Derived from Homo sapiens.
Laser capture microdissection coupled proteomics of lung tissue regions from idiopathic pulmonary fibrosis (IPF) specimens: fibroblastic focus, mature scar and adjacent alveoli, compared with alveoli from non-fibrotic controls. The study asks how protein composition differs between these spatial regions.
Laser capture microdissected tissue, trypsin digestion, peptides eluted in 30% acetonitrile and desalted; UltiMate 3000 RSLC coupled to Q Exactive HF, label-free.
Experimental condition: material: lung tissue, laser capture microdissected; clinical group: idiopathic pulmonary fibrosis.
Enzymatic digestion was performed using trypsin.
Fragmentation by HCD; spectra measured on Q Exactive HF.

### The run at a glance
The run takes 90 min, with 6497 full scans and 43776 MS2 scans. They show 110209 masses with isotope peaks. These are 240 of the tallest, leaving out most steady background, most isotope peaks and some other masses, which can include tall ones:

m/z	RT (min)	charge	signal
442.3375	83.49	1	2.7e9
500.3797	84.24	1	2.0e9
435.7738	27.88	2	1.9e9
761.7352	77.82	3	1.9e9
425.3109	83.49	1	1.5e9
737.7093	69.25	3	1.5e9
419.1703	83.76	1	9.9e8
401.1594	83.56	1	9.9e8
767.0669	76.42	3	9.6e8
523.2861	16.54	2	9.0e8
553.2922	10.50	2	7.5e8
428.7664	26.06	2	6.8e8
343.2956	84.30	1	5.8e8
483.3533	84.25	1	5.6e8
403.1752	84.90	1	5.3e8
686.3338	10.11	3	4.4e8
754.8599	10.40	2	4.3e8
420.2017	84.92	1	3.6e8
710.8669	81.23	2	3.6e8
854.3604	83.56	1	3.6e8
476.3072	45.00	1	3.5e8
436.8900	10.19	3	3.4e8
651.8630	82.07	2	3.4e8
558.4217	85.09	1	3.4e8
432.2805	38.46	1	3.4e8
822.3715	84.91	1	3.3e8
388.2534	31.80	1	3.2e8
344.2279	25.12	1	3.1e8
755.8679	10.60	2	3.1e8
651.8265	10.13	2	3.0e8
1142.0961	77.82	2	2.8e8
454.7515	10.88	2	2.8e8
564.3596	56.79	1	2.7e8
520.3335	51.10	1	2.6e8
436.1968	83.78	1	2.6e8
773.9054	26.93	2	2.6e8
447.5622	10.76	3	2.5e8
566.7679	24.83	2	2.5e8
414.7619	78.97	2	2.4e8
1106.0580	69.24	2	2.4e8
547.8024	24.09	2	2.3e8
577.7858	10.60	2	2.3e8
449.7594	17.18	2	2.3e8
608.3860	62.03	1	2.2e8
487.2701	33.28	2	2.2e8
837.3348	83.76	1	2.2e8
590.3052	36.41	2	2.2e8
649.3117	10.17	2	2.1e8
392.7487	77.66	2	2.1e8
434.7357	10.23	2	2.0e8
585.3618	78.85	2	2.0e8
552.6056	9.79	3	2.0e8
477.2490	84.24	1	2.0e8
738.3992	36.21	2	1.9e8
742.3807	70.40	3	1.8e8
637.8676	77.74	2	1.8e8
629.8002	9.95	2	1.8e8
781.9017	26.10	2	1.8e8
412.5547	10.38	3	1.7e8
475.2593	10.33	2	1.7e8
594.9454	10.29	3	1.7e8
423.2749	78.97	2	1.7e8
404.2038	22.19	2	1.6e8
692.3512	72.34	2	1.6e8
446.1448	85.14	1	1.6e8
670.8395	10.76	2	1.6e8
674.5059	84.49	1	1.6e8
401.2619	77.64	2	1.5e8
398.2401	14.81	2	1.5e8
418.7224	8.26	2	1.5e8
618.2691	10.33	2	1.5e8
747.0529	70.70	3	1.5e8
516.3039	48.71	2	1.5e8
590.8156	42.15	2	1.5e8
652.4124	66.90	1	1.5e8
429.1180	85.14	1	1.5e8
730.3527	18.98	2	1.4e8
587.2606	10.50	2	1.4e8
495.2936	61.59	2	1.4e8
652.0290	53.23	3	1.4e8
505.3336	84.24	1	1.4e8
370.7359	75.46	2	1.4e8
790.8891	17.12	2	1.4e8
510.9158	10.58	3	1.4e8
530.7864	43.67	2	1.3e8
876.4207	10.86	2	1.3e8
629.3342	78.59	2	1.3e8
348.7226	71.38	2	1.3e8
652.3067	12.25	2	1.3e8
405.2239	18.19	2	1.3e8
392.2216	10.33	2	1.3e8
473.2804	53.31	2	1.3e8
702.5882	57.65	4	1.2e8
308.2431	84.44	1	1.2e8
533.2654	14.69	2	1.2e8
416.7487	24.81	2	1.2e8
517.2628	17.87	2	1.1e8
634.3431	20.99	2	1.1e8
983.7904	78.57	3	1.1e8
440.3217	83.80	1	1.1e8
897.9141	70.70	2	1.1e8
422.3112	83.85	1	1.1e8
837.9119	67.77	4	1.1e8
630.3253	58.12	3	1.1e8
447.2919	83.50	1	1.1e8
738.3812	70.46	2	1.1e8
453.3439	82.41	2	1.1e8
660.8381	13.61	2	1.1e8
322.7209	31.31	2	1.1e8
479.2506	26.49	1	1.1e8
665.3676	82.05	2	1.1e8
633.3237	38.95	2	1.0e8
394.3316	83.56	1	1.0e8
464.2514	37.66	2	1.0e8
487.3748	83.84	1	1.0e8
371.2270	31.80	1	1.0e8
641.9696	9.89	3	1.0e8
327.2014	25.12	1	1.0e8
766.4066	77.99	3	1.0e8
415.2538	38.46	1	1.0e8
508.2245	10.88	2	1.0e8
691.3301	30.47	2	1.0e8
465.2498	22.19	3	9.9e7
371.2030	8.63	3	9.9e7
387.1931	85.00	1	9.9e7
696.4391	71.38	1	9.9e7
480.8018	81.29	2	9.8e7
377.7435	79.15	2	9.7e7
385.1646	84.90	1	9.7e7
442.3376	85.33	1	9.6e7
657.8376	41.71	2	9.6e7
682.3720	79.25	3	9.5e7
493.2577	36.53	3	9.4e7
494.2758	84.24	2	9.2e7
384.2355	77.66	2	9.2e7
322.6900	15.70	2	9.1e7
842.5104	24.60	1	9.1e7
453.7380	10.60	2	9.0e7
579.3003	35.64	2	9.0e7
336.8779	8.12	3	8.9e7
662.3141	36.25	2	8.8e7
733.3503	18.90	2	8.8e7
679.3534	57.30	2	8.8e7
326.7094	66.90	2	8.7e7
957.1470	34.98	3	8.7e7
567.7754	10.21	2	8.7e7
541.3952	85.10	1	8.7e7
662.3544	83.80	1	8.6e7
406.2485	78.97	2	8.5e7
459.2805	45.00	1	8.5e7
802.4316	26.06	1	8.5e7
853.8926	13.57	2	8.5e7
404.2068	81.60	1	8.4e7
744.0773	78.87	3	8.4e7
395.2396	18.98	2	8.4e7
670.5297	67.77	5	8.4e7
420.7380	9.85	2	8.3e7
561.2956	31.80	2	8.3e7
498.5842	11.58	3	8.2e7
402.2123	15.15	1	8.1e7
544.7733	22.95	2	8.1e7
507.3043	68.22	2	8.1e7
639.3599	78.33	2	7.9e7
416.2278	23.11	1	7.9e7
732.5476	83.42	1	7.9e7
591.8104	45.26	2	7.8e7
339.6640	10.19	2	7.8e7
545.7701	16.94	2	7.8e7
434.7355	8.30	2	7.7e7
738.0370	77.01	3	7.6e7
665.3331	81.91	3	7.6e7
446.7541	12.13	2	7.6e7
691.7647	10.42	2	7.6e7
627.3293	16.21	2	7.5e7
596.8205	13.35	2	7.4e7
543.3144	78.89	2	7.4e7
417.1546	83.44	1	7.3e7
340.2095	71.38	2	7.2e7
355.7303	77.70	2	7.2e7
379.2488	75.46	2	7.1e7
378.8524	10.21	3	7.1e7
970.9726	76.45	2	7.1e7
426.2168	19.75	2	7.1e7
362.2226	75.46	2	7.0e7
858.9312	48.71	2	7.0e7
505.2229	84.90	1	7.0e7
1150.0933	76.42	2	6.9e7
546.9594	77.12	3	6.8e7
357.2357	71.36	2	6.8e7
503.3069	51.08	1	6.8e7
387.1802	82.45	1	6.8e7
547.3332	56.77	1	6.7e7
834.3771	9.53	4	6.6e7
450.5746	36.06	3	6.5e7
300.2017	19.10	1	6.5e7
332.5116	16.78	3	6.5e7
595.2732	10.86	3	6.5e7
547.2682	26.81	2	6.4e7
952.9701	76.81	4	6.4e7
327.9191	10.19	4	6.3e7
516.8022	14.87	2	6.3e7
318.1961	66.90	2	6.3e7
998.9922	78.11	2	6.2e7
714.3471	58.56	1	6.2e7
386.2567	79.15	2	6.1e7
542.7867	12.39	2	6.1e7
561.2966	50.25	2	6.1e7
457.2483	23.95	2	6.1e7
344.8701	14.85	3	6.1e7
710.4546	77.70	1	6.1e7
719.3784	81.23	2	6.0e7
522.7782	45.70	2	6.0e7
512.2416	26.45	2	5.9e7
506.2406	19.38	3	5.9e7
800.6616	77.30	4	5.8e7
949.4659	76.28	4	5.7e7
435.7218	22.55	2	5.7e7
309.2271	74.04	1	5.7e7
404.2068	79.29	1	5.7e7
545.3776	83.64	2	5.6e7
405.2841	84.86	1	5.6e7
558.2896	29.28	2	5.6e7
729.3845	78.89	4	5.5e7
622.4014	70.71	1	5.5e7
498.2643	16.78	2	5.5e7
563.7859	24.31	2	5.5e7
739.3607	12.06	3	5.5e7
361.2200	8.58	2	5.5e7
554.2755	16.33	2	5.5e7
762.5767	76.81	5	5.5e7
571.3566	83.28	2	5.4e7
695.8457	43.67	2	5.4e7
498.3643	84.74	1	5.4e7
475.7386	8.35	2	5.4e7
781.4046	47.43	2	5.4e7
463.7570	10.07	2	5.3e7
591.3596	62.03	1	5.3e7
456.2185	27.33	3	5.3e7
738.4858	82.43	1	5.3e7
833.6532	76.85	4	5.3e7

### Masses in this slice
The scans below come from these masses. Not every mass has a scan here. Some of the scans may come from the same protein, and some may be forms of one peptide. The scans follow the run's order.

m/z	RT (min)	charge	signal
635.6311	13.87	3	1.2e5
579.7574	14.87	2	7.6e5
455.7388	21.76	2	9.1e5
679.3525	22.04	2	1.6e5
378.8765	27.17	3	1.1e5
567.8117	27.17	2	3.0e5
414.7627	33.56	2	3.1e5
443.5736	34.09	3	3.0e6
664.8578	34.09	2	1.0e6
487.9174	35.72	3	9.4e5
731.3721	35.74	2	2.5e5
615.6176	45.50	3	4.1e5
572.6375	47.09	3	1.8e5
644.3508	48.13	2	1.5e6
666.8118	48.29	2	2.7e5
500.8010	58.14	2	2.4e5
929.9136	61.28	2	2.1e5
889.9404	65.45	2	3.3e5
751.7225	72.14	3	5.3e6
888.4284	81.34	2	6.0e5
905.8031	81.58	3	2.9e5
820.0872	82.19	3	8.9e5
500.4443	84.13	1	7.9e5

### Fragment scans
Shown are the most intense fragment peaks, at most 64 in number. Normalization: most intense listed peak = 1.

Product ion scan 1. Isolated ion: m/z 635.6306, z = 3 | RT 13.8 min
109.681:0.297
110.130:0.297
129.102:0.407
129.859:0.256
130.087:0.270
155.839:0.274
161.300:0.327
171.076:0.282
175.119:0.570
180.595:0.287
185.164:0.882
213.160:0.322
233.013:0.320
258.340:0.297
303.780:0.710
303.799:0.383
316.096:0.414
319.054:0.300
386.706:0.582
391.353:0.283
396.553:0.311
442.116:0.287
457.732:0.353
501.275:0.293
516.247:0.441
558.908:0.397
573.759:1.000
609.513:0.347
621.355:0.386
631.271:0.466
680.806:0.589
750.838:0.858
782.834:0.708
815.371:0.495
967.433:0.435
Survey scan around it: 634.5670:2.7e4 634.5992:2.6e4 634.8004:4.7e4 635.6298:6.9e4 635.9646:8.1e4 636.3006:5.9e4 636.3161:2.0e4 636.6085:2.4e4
Leading candidate: VLQGM[Oxidation]VDDGSDDRPAGTR
ID confidence: very high
Peaks accounted for:
y1 175.119
y5 501.275
y7++ 386.706
y10++ 516.247
y11++ 573.759
y12++ 631.271
y13++ 680.806
y15++ 782.834
b2 213.160
y15-CH4SO++ 750.838
a2 185.164

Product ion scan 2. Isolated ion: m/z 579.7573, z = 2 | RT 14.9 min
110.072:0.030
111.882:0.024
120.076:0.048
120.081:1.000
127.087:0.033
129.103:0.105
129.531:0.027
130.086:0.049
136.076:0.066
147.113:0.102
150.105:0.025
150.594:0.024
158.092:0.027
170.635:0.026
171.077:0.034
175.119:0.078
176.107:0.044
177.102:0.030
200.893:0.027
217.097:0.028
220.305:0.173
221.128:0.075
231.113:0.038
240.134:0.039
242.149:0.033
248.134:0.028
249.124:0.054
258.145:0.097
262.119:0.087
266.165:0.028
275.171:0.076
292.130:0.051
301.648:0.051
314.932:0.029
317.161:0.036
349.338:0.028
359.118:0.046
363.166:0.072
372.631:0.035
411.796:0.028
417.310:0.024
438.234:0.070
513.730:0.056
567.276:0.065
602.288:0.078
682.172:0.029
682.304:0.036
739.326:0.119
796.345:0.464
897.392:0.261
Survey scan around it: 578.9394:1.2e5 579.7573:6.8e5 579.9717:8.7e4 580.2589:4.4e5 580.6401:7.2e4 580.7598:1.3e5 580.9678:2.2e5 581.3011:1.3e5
Leading candidate: GGFTGGDEYQK
ID confidence: very high
Peaks accounted for:
y1 147.113
y2 275.171
y3 438.234
y4 567.276
y5 682.304
y6 739.326
y7 796.345
y8 897.392
b3 262.119
b4 363.166
y1-H2O 129.103
y1-NH3 130.086
y2-NH3 258.145
y9-H2O++ 513.730
internal FT-CO 221.128
internal FT-H2O 231.113
internal FT 249.124
internal YQ 292.130
internal GGDE 359.118
imm(F) 120.081
imm(Y) 136.076

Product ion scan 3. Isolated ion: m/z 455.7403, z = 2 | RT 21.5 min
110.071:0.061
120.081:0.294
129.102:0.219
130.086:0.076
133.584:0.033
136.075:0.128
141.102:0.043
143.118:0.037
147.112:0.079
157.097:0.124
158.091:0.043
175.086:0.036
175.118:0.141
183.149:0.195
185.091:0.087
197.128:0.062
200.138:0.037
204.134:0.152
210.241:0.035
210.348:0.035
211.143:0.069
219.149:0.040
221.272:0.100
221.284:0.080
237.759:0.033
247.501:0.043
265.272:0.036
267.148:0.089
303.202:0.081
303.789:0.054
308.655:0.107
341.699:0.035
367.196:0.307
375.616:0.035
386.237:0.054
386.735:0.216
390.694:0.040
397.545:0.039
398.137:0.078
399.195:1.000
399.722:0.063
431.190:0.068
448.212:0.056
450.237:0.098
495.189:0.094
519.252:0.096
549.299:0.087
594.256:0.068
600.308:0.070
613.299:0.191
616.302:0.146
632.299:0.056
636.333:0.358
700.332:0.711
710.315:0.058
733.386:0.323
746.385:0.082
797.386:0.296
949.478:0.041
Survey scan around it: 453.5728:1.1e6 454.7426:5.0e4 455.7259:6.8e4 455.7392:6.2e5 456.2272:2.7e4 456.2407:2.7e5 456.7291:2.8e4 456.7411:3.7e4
Leading candidate: LPSYM[Oxidation]VGK
ID confidence: very high
Peaks accounted for:
y1 147.112
y2 204.134
y3 303.202
y4 450.237
y5 613.299
y6 700.332
y7 797.386
y7++ 399.195
b2 211.143
y1-H2O 129.102
y1-NH3 130.086
y4-CH4SO 386.237
y5-CH4SO 549.299
y6-CH4SO 636.333
y7-CH4SO 733.386
y7-CH4SO++ 367.196
a2 183.149
internal VG 157.097
internal PS 185.091
internal SYM[Oxidation] 398.137
internal PSYM[Oxidation] 495.189
internal PSYM[Oxidation]V 594.256
imm(Y) 136.075

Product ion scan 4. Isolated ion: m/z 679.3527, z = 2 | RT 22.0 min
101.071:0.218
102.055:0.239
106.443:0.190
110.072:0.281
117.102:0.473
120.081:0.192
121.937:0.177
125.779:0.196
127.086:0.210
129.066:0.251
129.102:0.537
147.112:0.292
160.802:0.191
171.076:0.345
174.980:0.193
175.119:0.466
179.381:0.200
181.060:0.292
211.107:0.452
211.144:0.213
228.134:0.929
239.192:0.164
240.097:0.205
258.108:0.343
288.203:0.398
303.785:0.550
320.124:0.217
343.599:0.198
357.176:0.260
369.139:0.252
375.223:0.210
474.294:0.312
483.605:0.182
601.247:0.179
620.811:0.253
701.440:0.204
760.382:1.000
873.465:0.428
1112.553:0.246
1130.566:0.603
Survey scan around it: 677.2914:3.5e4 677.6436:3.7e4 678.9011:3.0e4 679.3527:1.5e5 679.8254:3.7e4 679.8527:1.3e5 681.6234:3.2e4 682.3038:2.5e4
Leading candidate: VQEQLGNDVVEK
ID confidence: very high
Peaks accounted for:
y1 147.112
y3 375.223
y4 474.294
y7 760.382
y8 873.465
y10 1130.566
b2 228.134
b3 357.176
y1-H2O 129.102
y10-H2O 1112.553
y11-H2O++ 620.811
b2-NH3 211.107
imm(Q) 101.071
imm(E) 102.055

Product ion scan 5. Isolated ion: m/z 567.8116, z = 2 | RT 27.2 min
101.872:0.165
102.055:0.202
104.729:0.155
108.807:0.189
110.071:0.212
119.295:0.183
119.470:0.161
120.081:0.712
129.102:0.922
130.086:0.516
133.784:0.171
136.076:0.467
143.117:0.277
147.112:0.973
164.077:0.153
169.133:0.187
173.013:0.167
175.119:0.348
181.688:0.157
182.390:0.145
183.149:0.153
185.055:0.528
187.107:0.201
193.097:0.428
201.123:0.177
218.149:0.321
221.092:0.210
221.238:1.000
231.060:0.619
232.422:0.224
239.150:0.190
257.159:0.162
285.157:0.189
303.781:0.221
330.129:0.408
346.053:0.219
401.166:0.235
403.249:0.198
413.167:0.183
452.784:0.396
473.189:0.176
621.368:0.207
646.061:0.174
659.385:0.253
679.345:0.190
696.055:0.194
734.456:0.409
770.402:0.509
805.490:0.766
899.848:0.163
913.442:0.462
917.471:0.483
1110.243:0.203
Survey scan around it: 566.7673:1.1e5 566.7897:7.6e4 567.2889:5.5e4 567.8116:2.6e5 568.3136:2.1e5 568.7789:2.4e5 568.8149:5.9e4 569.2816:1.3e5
Leading candidate: DDVALK[Methyl]NFAK
ID confidence: high
Peaks accounted for:
y1 147.112
y2 218.149
y5 621.368
y6 734.456
y7 805.490
y7++ 403.249
y8++ 452.784
b2 231.060
b3 330.129
b4 401.166
b7 770.402
b8 917.471
y1-H2O 129.102
y1-NH3 130.086
y2-NH3 201.123
internal K[Methyl]N 257.159
imm(F) 120.081

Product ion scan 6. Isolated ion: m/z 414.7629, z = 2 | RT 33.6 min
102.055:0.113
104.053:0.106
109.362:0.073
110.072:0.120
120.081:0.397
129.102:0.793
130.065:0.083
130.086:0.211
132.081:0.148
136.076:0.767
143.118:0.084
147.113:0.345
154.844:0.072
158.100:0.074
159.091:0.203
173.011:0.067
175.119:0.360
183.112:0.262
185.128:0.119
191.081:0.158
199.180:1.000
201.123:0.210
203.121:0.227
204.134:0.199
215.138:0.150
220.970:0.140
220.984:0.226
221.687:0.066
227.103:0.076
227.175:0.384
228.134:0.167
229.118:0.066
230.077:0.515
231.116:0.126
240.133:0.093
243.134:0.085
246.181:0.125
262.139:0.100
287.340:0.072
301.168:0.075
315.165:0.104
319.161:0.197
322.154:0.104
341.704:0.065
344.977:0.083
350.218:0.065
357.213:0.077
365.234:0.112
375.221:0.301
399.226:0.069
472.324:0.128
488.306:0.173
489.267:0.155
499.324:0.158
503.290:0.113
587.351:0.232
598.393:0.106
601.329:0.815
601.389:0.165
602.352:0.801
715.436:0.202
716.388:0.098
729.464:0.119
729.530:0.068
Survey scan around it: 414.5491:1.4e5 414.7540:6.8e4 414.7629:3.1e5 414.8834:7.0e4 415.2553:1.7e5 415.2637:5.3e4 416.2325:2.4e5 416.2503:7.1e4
Leading candidate: LIVQLDK
ID confidence: low
Other possibilities: LLLLNDK (low)
Fragments explained for the first candidate:
y1 147.113
y2 262.139
y3 375.221
y4 503.290
y5 602.352
y6 715.436
b2 227.175
y1-H2O 129.102
y1-NH3 130.086
y3-H2O 357.213
a2 199.180

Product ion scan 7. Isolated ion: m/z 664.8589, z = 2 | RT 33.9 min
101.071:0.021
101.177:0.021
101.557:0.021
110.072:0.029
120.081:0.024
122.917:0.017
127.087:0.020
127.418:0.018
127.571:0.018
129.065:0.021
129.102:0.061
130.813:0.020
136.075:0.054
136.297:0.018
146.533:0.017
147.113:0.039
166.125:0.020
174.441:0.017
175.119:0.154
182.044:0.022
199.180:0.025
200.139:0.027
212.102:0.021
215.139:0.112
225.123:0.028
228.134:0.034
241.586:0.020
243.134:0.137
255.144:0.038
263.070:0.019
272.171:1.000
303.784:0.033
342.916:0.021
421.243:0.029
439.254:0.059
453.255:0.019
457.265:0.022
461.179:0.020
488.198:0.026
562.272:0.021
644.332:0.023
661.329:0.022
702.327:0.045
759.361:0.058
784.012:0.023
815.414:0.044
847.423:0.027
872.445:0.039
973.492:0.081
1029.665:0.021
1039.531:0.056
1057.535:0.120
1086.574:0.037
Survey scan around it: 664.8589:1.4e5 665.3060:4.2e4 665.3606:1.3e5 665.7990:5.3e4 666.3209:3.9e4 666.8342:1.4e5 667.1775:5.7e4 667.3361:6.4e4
Leading candidate: ELLTLDEKDPR
ID confidence: very high
Peaks accounted for:
y1 175.119
y2 272.171
y5 644.332
y6 759.361
y7 872.445
y8 973.492
y9 1086.574
b2 243.134
b4 457.265
b9 1057.535
y2-NH3 255.144
b2-H2O 225.123
b4-H2O 439.254
b9-H2O 1039.531
a2 215.139
internal DEKD 488.198

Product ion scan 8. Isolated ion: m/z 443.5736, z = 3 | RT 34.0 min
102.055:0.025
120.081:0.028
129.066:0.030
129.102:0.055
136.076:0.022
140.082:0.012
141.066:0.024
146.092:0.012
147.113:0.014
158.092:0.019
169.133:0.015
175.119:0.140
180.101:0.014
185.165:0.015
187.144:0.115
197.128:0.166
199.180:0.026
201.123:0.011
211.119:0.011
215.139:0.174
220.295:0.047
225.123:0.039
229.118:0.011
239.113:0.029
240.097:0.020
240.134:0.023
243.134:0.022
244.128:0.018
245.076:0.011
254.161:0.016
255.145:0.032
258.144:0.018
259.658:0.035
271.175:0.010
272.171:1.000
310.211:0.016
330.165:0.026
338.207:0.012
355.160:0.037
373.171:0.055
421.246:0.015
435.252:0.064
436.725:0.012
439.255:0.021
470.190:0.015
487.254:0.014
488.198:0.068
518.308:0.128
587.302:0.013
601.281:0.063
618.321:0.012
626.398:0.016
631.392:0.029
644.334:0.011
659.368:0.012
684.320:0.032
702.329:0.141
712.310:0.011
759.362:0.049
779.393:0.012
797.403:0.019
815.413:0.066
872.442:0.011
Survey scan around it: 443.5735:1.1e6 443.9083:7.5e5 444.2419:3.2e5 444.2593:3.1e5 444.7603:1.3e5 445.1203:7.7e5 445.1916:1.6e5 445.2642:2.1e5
Same neutral mass as scan 7, in a different charge state and at about the same time. Shared peaks include scan 7's b2, y1, y2, y5, y6 and y7.
Leading candidate: ELLTLDEKDPR
ID confidence: very high
Peaks accounted for:
y1 175.119
y2 272.171
y5 644.334
y6 759.362
y7 872.442
y7++ 436.725
y8++ 487.254
b2 243.134
y1-NH3 158.092
y2-H2O 254.161
y2-NH3 255.145
b2-H2O 225.123
b3-H2O 338.207
b4-H2O 439.255
a1 102.055
a2 215.139
internal LD-CO 201.123
internal LD 229.118
internal EK-H2O 240.134
internal KD 244.128
internal DE 245.076
internal EK 258.144
internal TLD 330.165
internal DEK-H2O 355.160
internal DEK 373.171
internal DEKD 488.198

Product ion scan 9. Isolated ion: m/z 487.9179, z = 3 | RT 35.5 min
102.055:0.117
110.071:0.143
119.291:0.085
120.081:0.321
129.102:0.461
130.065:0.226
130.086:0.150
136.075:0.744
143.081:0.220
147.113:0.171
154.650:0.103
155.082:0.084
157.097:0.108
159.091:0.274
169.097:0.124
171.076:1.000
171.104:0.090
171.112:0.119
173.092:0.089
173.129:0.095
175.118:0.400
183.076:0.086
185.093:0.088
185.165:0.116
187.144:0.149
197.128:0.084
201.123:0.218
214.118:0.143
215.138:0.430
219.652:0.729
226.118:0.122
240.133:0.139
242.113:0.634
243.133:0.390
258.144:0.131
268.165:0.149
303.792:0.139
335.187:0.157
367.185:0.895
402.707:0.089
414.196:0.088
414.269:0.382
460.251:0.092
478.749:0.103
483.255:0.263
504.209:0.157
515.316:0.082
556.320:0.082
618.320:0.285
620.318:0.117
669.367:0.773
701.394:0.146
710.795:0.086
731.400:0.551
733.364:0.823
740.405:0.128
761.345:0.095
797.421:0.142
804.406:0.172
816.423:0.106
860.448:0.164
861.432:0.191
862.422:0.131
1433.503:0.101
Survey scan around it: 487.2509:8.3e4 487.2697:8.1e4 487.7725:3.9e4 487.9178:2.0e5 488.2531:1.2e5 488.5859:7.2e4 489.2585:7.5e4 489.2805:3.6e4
Leading candidate: KEPGAYDWTPAVK
ID confidence: very high
Peaks accounted for:
y1 147.113
y4 414.269
y5 515.316
y6 701.394
y7 816.423
b2 258.144
b5 483.255
b7 761.345
y1-H2O 129.102
y1-NH3 130.086
b2-H2O 240.133
b3-H2O++ 169.097
imm(E) 102.055
imm(Y) 136.075
imm(W) 159.091

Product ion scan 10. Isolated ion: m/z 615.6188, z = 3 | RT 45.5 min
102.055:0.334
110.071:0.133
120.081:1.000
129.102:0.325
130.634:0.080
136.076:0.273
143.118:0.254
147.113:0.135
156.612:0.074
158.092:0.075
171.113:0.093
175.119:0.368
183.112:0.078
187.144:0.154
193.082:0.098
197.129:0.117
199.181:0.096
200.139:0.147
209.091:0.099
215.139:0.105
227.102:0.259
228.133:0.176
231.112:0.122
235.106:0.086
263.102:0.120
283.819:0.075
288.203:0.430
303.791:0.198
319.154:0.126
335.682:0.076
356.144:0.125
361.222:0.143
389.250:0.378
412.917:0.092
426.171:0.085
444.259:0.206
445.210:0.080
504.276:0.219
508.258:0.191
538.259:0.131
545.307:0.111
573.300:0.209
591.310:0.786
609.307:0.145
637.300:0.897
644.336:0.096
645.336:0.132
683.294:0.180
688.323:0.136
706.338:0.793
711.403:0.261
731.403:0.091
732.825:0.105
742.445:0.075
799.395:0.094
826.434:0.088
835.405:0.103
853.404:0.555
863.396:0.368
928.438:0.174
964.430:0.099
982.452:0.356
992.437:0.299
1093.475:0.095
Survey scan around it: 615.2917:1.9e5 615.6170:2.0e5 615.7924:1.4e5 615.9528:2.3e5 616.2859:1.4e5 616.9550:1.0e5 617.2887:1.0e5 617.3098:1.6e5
Leading candidate: K[Methyl]FAM[Oxidation]EPEEFDSDTLR
ID confidence: high
Peaks accounted for:
y1 175.119
y2 288.203
y3 389.250
y4 504.276
y5 591.310
y6 706.338
y7 853.404
y8 982.452
b3 361.222
b4 508.258
b5 637.300
b5++ 319.154
b7 863.396
b8 992.437
y1-NH3 158.092
y5-H2O 573.300
y6-H2O 688.323
y8-H2O 964.430
y9-H2O 1093.475
b4-CH4SO 444.259
b7-CH4SO 799.395
b8-CH4SO 928.438
a5 609.307
a7 835.405
internal TL-CO 187.144
internal TL-H2O 197.129
internal EP-H2O 209.091
internal TL 215.139
internal EP 227.102
internal FD-CO 235.106
internal FD 263.102
internal EPE 356.144
imm(E) 102.055
imm(F) 120.081

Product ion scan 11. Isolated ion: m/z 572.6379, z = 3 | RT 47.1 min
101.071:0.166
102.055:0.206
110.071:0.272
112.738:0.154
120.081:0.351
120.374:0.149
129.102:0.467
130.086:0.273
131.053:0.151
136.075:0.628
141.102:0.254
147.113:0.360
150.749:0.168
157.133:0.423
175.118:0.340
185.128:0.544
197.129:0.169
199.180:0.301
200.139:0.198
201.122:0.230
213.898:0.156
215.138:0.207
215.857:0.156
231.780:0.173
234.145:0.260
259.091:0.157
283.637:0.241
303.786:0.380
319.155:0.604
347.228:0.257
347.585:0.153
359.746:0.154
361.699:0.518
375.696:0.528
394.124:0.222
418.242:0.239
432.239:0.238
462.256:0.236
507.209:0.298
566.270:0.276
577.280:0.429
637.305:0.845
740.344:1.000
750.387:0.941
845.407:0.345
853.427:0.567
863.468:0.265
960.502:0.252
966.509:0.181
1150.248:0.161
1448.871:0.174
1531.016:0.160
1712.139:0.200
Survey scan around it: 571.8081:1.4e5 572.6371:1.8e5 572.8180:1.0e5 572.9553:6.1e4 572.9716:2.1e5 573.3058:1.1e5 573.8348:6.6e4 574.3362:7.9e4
Leading candidate: unknown

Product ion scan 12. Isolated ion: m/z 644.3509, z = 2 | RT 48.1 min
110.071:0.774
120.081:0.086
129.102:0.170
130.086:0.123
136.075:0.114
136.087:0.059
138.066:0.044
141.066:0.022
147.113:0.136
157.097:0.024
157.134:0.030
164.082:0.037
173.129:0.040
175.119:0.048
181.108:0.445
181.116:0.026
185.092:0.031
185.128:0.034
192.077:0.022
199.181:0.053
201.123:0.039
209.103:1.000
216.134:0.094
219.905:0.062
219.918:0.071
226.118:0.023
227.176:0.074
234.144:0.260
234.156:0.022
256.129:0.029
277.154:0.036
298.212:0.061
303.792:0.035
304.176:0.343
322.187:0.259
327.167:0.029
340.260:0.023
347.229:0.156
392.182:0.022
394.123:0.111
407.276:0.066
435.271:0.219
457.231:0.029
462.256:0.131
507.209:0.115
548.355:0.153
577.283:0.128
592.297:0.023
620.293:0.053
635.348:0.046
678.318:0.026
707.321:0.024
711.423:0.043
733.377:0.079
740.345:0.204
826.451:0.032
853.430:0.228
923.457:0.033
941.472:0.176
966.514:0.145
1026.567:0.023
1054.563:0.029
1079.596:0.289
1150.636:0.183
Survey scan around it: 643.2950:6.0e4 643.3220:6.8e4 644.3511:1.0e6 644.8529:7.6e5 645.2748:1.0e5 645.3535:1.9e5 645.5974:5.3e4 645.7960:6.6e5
Leading candidate: HALIIYDDLSK
ID confidence: very high
Peaks accounted for:
y1 147.113
y2 234.144
y3 347.229
y4 462.256
y5 577.283
y6 740.345
y7 853.430
y8 966.514
y9 1079.596
y10 1150.636
b2 209.103
b3 322.187
b4 435.271
b5 548.355
b6 711.423
b7 826.451
b8 941.472
b9 1054.563
y1-H2O 129.102
y1-NH3 130.086
y2-H2O 216.134
b3-H2O 304.176
b8-H2O 923.457
a2 181.108
a4 407.276
a9 1026.567
precursor-H2O++ 635.348
internal AL-CO 157.134
internal LS-CO 173.129
internal AL 185.128
internal LI-CO 199.181
internal LS 201.123
internal LI 227.176
internal IY 277.154
internal ALI 298.212
internal LII 340.260
internal IYD 392.182
internal YDD 394.123
internal IYDD 507.209
imm(H) 110.071
imm(Y) 136.075

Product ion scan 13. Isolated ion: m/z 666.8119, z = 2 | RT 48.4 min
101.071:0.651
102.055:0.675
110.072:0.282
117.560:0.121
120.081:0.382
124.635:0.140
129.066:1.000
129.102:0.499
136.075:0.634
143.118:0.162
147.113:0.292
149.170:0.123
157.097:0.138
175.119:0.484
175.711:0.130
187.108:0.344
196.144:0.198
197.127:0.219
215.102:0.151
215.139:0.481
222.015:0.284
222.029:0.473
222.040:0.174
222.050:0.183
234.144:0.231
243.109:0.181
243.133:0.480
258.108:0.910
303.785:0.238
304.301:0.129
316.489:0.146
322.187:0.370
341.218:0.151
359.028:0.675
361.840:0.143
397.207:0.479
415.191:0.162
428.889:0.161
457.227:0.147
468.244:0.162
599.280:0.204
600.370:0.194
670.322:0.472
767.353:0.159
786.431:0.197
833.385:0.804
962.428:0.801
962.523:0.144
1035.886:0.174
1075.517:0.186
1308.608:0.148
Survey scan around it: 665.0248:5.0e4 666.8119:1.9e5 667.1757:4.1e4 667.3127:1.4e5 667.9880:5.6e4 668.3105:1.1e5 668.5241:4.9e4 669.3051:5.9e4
Leading candidate: GAEIEYAMAYSK
ID confidence: very high
Peaks accounted for:
y1 147.113
y2 234.144
y3 397.207
y4 468.244
y5 599.280
y6 670.322
y7 833.385
y8 962.428
y9 1075.517
b2 129.066
b3 258.108
y1-H2O 129.102
a2 101.071
internal EI-CO 215.139
internal EI 243.133
imm(E) 102.055
imm(Y) 136.075

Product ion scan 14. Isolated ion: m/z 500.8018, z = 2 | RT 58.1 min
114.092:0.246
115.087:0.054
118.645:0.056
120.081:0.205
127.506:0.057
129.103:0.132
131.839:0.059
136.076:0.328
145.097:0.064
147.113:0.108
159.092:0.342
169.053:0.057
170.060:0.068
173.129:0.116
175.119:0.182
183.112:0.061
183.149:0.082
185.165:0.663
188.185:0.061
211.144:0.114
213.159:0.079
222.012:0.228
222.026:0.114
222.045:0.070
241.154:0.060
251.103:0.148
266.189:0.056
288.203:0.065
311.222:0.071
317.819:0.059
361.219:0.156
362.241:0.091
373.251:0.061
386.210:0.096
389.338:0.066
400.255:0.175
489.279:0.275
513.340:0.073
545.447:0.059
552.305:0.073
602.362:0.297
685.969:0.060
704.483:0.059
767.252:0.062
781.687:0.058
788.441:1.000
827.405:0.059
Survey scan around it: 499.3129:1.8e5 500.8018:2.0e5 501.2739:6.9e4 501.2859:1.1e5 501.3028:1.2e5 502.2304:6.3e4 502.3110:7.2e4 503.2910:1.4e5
Leading candidate: VIWLQSVR
ID confidence: high
Peaks accounted for:
y1 175.119
y3 361.219
y4 489.279
y5 602.362
y6 788.441
b2 213.159
y6-NH3++ 386.210
a2 185.165
imm(W) 159.092

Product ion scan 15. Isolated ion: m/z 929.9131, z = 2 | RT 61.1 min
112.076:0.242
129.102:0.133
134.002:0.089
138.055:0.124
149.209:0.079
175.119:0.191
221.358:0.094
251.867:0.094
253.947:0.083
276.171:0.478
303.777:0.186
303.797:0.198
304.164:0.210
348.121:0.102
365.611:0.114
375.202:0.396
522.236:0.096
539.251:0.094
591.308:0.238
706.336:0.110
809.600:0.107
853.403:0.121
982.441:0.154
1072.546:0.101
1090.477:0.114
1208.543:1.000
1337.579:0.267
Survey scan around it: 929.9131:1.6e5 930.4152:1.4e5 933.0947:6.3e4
Against scan 10, the neutral mass is about 13.98 Da heavier. Shared peaks include scan 10's y1, y5, y6, y7 and y8. Shifted by that mass: scan 10's b3 to 375.202, b4 to 522.236.
Leading candidate: K[Formyl]FAM[Oxidation]EPEEFDSDTLR
ID confidence: high
Peaks accounted for:
y1 175.119
y5 591.308
y6 706.336
y7 853.403
y8 982.441
y10 1208.543
y11 1337.579
b2 304.164
b3 375.202
b4 522.236
a1 129.102
a2 276.171
internal AM[Oxidation]E 348.121

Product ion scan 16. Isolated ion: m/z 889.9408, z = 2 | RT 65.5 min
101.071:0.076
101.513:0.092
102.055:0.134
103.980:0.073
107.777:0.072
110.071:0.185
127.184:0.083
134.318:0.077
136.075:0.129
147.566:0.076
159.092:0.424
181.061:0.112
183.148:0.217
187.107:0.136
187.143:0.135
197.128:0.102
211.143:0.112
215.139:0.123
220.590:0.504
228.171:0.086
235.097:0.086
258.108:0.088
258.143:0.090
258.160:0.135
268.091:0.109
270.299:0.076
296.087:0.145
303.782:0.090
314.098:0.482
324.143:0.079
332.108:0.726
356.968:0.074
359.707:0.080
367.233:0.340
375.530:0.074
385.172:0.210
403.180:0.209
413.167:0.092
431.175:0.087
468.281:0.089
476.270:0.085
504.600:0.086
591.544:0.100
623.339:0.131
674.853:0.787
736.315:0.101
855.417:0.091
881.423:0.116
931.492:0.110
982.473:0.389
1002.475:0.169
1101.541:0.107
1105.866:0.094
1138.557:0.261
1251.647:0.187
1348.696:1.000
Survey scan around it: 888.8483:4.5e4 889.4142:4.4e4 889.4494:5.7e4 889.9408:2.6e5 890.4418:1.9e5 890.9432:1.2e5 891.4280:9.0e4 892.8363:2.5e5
Leading candidate: ESDVPLK[Formyl]TEEFEVTK
ID confidence: high
Peaks accounted for:
y4 476.270
y5 623.339
y7 881.423
y8 982.473
y9 1138.557
y10 1251.647
y11 1348.696
y11++ 674.853
b3 332.108
b4 431.175
b3-H2O 314.098
b4-H2O 413.167
a1 102.055
a4 403.180
internal PL-CO 183.148
internal VP 197.128
internal PL 211.143
internal K[Formyl]T 258.143
internal PLK[Formyl] 367.233
internal PLK[Formyl]T 468.281

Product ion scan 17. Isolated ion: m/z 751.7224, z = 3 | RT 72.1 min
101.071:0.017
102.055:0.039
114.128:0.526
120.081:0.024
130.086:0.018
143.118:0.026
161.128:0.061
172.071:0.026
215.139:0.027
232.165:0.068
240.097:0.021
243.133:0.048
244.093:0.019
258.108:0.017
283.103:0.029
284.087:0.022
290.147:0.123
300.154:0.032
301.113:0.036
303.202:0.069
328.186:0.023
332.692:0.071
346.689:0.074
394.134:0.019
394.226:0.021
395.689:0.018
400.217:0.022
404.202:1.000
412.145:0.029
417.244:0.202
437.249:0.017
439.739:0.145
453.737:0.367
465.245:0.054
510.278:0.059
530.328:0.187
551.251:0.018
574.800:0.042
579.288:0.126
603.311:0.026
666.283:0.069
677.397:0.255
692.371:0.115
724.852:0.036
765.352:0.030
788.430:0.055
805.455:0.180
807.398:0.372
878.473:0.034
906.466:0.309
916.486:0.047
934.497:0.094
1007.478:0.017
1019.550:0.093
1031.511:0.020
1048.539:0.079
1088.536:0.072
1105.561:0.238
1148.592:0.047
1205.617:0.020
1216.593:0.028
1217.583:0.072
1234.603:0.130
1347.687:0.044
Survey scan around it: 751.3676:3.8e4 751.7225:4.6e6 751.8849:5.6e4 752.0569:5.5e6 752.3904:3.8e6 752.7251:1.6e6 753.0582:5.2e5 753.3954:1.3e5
Leading candidate: not identified

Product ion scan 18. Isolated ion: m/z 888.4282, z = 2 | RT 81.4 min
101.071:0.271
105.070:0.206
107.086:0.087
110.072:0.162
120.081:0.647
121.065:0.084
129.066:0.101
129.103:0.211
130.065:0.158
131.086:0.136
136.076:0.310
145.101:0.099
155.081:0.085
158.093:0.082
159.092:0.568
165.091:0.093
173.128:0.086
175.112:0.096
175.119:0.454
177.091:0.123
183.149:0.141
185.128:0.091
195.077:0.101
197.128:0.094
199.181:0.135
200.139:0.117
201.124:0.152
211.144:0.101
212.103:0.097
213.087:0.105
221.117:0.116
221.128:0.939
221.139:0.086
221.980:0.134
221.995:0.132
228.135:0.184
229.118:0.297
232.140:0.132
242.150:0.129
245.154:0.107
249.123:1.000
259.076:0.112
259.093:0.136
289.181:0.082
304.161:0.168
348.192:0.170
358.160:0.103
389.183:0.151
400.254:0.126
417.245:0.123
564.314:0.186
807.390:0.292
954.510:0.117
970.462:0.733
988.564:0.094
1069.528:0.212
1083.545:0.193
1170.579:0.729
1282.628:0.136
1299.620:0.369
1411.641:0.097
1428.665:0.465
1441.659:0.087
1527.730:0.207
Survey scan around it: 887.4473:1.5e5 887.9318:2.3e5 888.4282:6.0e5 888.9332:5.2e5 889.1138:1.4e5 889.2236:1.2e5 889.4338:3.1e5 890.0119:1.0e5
Leading candidate: TFVEESIYNEFLER
ID confidence: very high
Peaks accounted for:
y1 175.119
y2 304.161
y3 417.245
y4 564.314
y7 970.462
y8 1083.545
y9 1170.579
y10 1299.620
y11 1428.665
y12 1527.730
b2 249.123
b3 348.192
y1-NH3 158.093
y11-NH3 1411.641
a2 221.128
internal SI-CO 173.128
internal SI 201.124
internal VE 229.118
internal EE 259.093
internal VEE 358.160
imm(F) 120.081
imm(Y) 136.076

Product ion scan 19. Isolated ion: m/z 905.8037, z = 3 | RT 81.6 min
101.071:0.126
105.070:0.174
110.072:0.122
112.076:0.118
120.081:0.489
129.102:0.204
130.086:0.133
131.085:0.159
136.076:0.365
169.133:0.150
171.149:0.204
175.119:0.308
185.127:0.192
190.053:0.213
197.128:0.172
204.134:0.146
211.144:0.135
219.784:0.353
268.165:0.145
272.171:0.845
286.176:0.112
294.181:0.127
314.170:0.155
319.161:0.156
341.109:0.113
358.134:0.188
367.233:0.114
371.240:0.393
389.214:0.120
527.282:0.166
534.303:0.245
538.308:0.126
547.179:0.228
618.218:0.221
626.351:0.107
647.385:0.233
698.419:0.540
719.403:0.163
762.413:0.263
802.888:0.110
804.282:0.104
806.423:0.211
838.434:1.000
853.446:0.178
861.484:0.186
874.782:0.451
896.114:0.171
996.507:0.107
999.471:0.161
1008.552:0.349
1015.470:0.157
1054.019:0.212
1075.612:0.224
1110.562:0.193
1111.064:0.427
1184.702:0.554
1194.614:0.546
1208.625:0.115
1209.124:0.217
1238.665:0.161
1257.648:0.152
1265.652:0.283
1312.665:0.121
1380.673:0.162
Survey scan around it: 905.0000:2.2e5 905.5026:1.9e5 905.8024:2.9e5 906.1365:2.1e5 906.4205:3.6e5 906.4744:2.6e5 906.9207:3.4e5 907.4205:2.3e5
Leading candidate: TTPPVLDSDGSFFLYSRLTVDK[Methyl]SR
ID confidence: very low
Other possibilities: TTPPVLDSDGSFFLYSRLTVD[Methyl]KSR (very low)
Fragments explained for the first candidate:
y1 175.119
y6 719.403
y9 1075.612
y9++ 538.308
y10 1238.665
y17++ 996.507
y18++ 1054.019
y19++ 1110.562
y21++ 1208.625
y22+++ 838.434
imm(F) 120.081
imm(Y) 136.076
y19++ isotope 1111.064
y21++ isotope 1209.124

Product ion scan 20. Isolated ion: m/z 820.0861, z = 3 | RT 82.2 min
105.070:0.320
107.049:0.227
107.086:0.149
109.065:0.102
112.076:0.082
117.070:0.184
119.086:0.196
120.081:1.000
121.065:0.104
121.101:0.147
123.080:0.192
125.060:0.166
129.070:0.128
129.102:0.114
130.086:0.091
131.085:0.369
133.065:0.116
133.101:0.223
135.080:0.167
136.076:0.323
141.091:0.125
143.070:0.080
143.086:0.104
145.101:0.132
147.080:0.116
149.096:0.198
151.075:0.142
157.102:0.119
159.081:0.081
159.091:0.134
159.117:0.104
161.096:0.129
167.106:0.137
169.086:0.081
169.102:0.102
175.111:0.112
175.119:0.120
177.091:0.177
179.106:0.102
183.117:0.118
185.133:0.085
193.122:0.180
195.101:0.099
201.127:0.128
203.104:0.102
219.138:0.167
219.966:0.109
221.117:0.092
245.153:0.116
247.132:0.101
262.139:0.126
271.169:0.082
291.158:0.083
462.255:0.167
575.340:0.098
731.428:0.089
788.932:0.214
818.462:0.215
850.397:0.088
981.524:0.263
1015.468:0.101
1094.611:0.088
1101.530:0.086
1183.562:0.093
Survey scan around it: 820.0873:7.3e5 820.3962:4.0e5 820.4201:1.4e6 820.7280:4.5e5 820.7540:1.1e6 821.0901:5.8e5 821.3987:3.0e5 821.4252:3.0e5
Leading candidate: TTPPVLDSDGSFFLYSRLTVDK
ID confidence: high
Peaks accounted for:
y2 262.139
y4 462.255
y5 575.340
y6 731.428
y7 818.462
y8 981.524
y9 1094.611
b2 203.104
y1-H2O 129.102
y1-NH3 130.086
a2 175.111
imm(F) 120.081
imm(Y) 136.076

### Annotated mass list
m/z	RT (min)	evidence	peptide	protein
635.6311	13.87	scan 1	VLQGM[Oxidation]VDDGSDDRPAGTR	PDLIM3 (or a close relative)
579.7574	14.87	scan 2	GGFTGGDEYQK	INMT
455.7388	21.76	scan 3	LPSYM[Oxidation]VGK	INMT
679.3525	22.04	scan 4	VQEQLGNDVVEK	PMM2
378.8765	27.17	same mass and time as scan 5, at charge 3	DDVALK[Methyl]NFAK	FTH1
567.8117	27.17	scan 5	DDVALK[Methyl]NFAK	FTH1
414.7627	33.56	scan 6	LIVQLDK (uncertain)	SLC34A2, if the peptide is right
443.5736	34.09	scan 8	ELLTLDEKDPR	RPS9
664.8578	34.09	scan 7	ELLTLDEKDPR	RPS9
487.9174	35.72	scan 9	KEPGAYDWTPAVK	INMT
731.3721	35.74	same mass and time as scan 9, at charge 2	KEPGAYDWTPAVK	INMT
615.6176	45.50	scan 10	K[Methyl]FAM[Oxidation]EPEEFDSDTLR	PDIA4
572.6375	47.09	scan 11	unknown	-
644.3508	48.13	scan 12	HALIIYDDLSK	ATP5F1A
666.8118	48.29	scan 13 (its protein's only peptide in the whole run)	GAEIEYAMAYSK	MYDGF (rests on one peptide)
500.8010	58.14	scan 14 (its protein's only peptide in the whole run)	VIWLQSVR	RIC8A (rests on one peptide)
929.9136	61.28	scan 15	K[Formyl]FAM[Oxidation]EPEEFDSDTLR	PDIA4
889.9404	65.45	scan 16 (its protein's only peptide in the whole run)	ESDVPLK[Formyl]TEEFEVTK	MYDGF (rests on one peptide)
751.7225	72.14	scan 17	unknown	-
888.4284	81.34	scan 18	TFVEESIYNEFLER	ALDH1B1
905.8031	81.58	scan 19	TTPPVLDSDGSFFLYSRLTVDK[Methyl]SR (only a guess)	IGHG4, if the peptide is right
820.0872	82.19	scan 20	TTPPVLDSDGSFFLYSRLTVDK	IGHG4
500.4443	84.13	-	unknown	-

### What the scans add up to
- Scans 2, 3 and 9: 3 peptides of Indolethylamine N-methyltransferase (INMT, O95050). These scans cover residues 3-13, 100-112 and 201-208 of its 263 residues.
- Scans 13 and 16: 2 peptides of Myeloid-derived growth factor (MYDGF, Q969H8). These scans cover residues 114-125 and 131-145 of its 173 residues.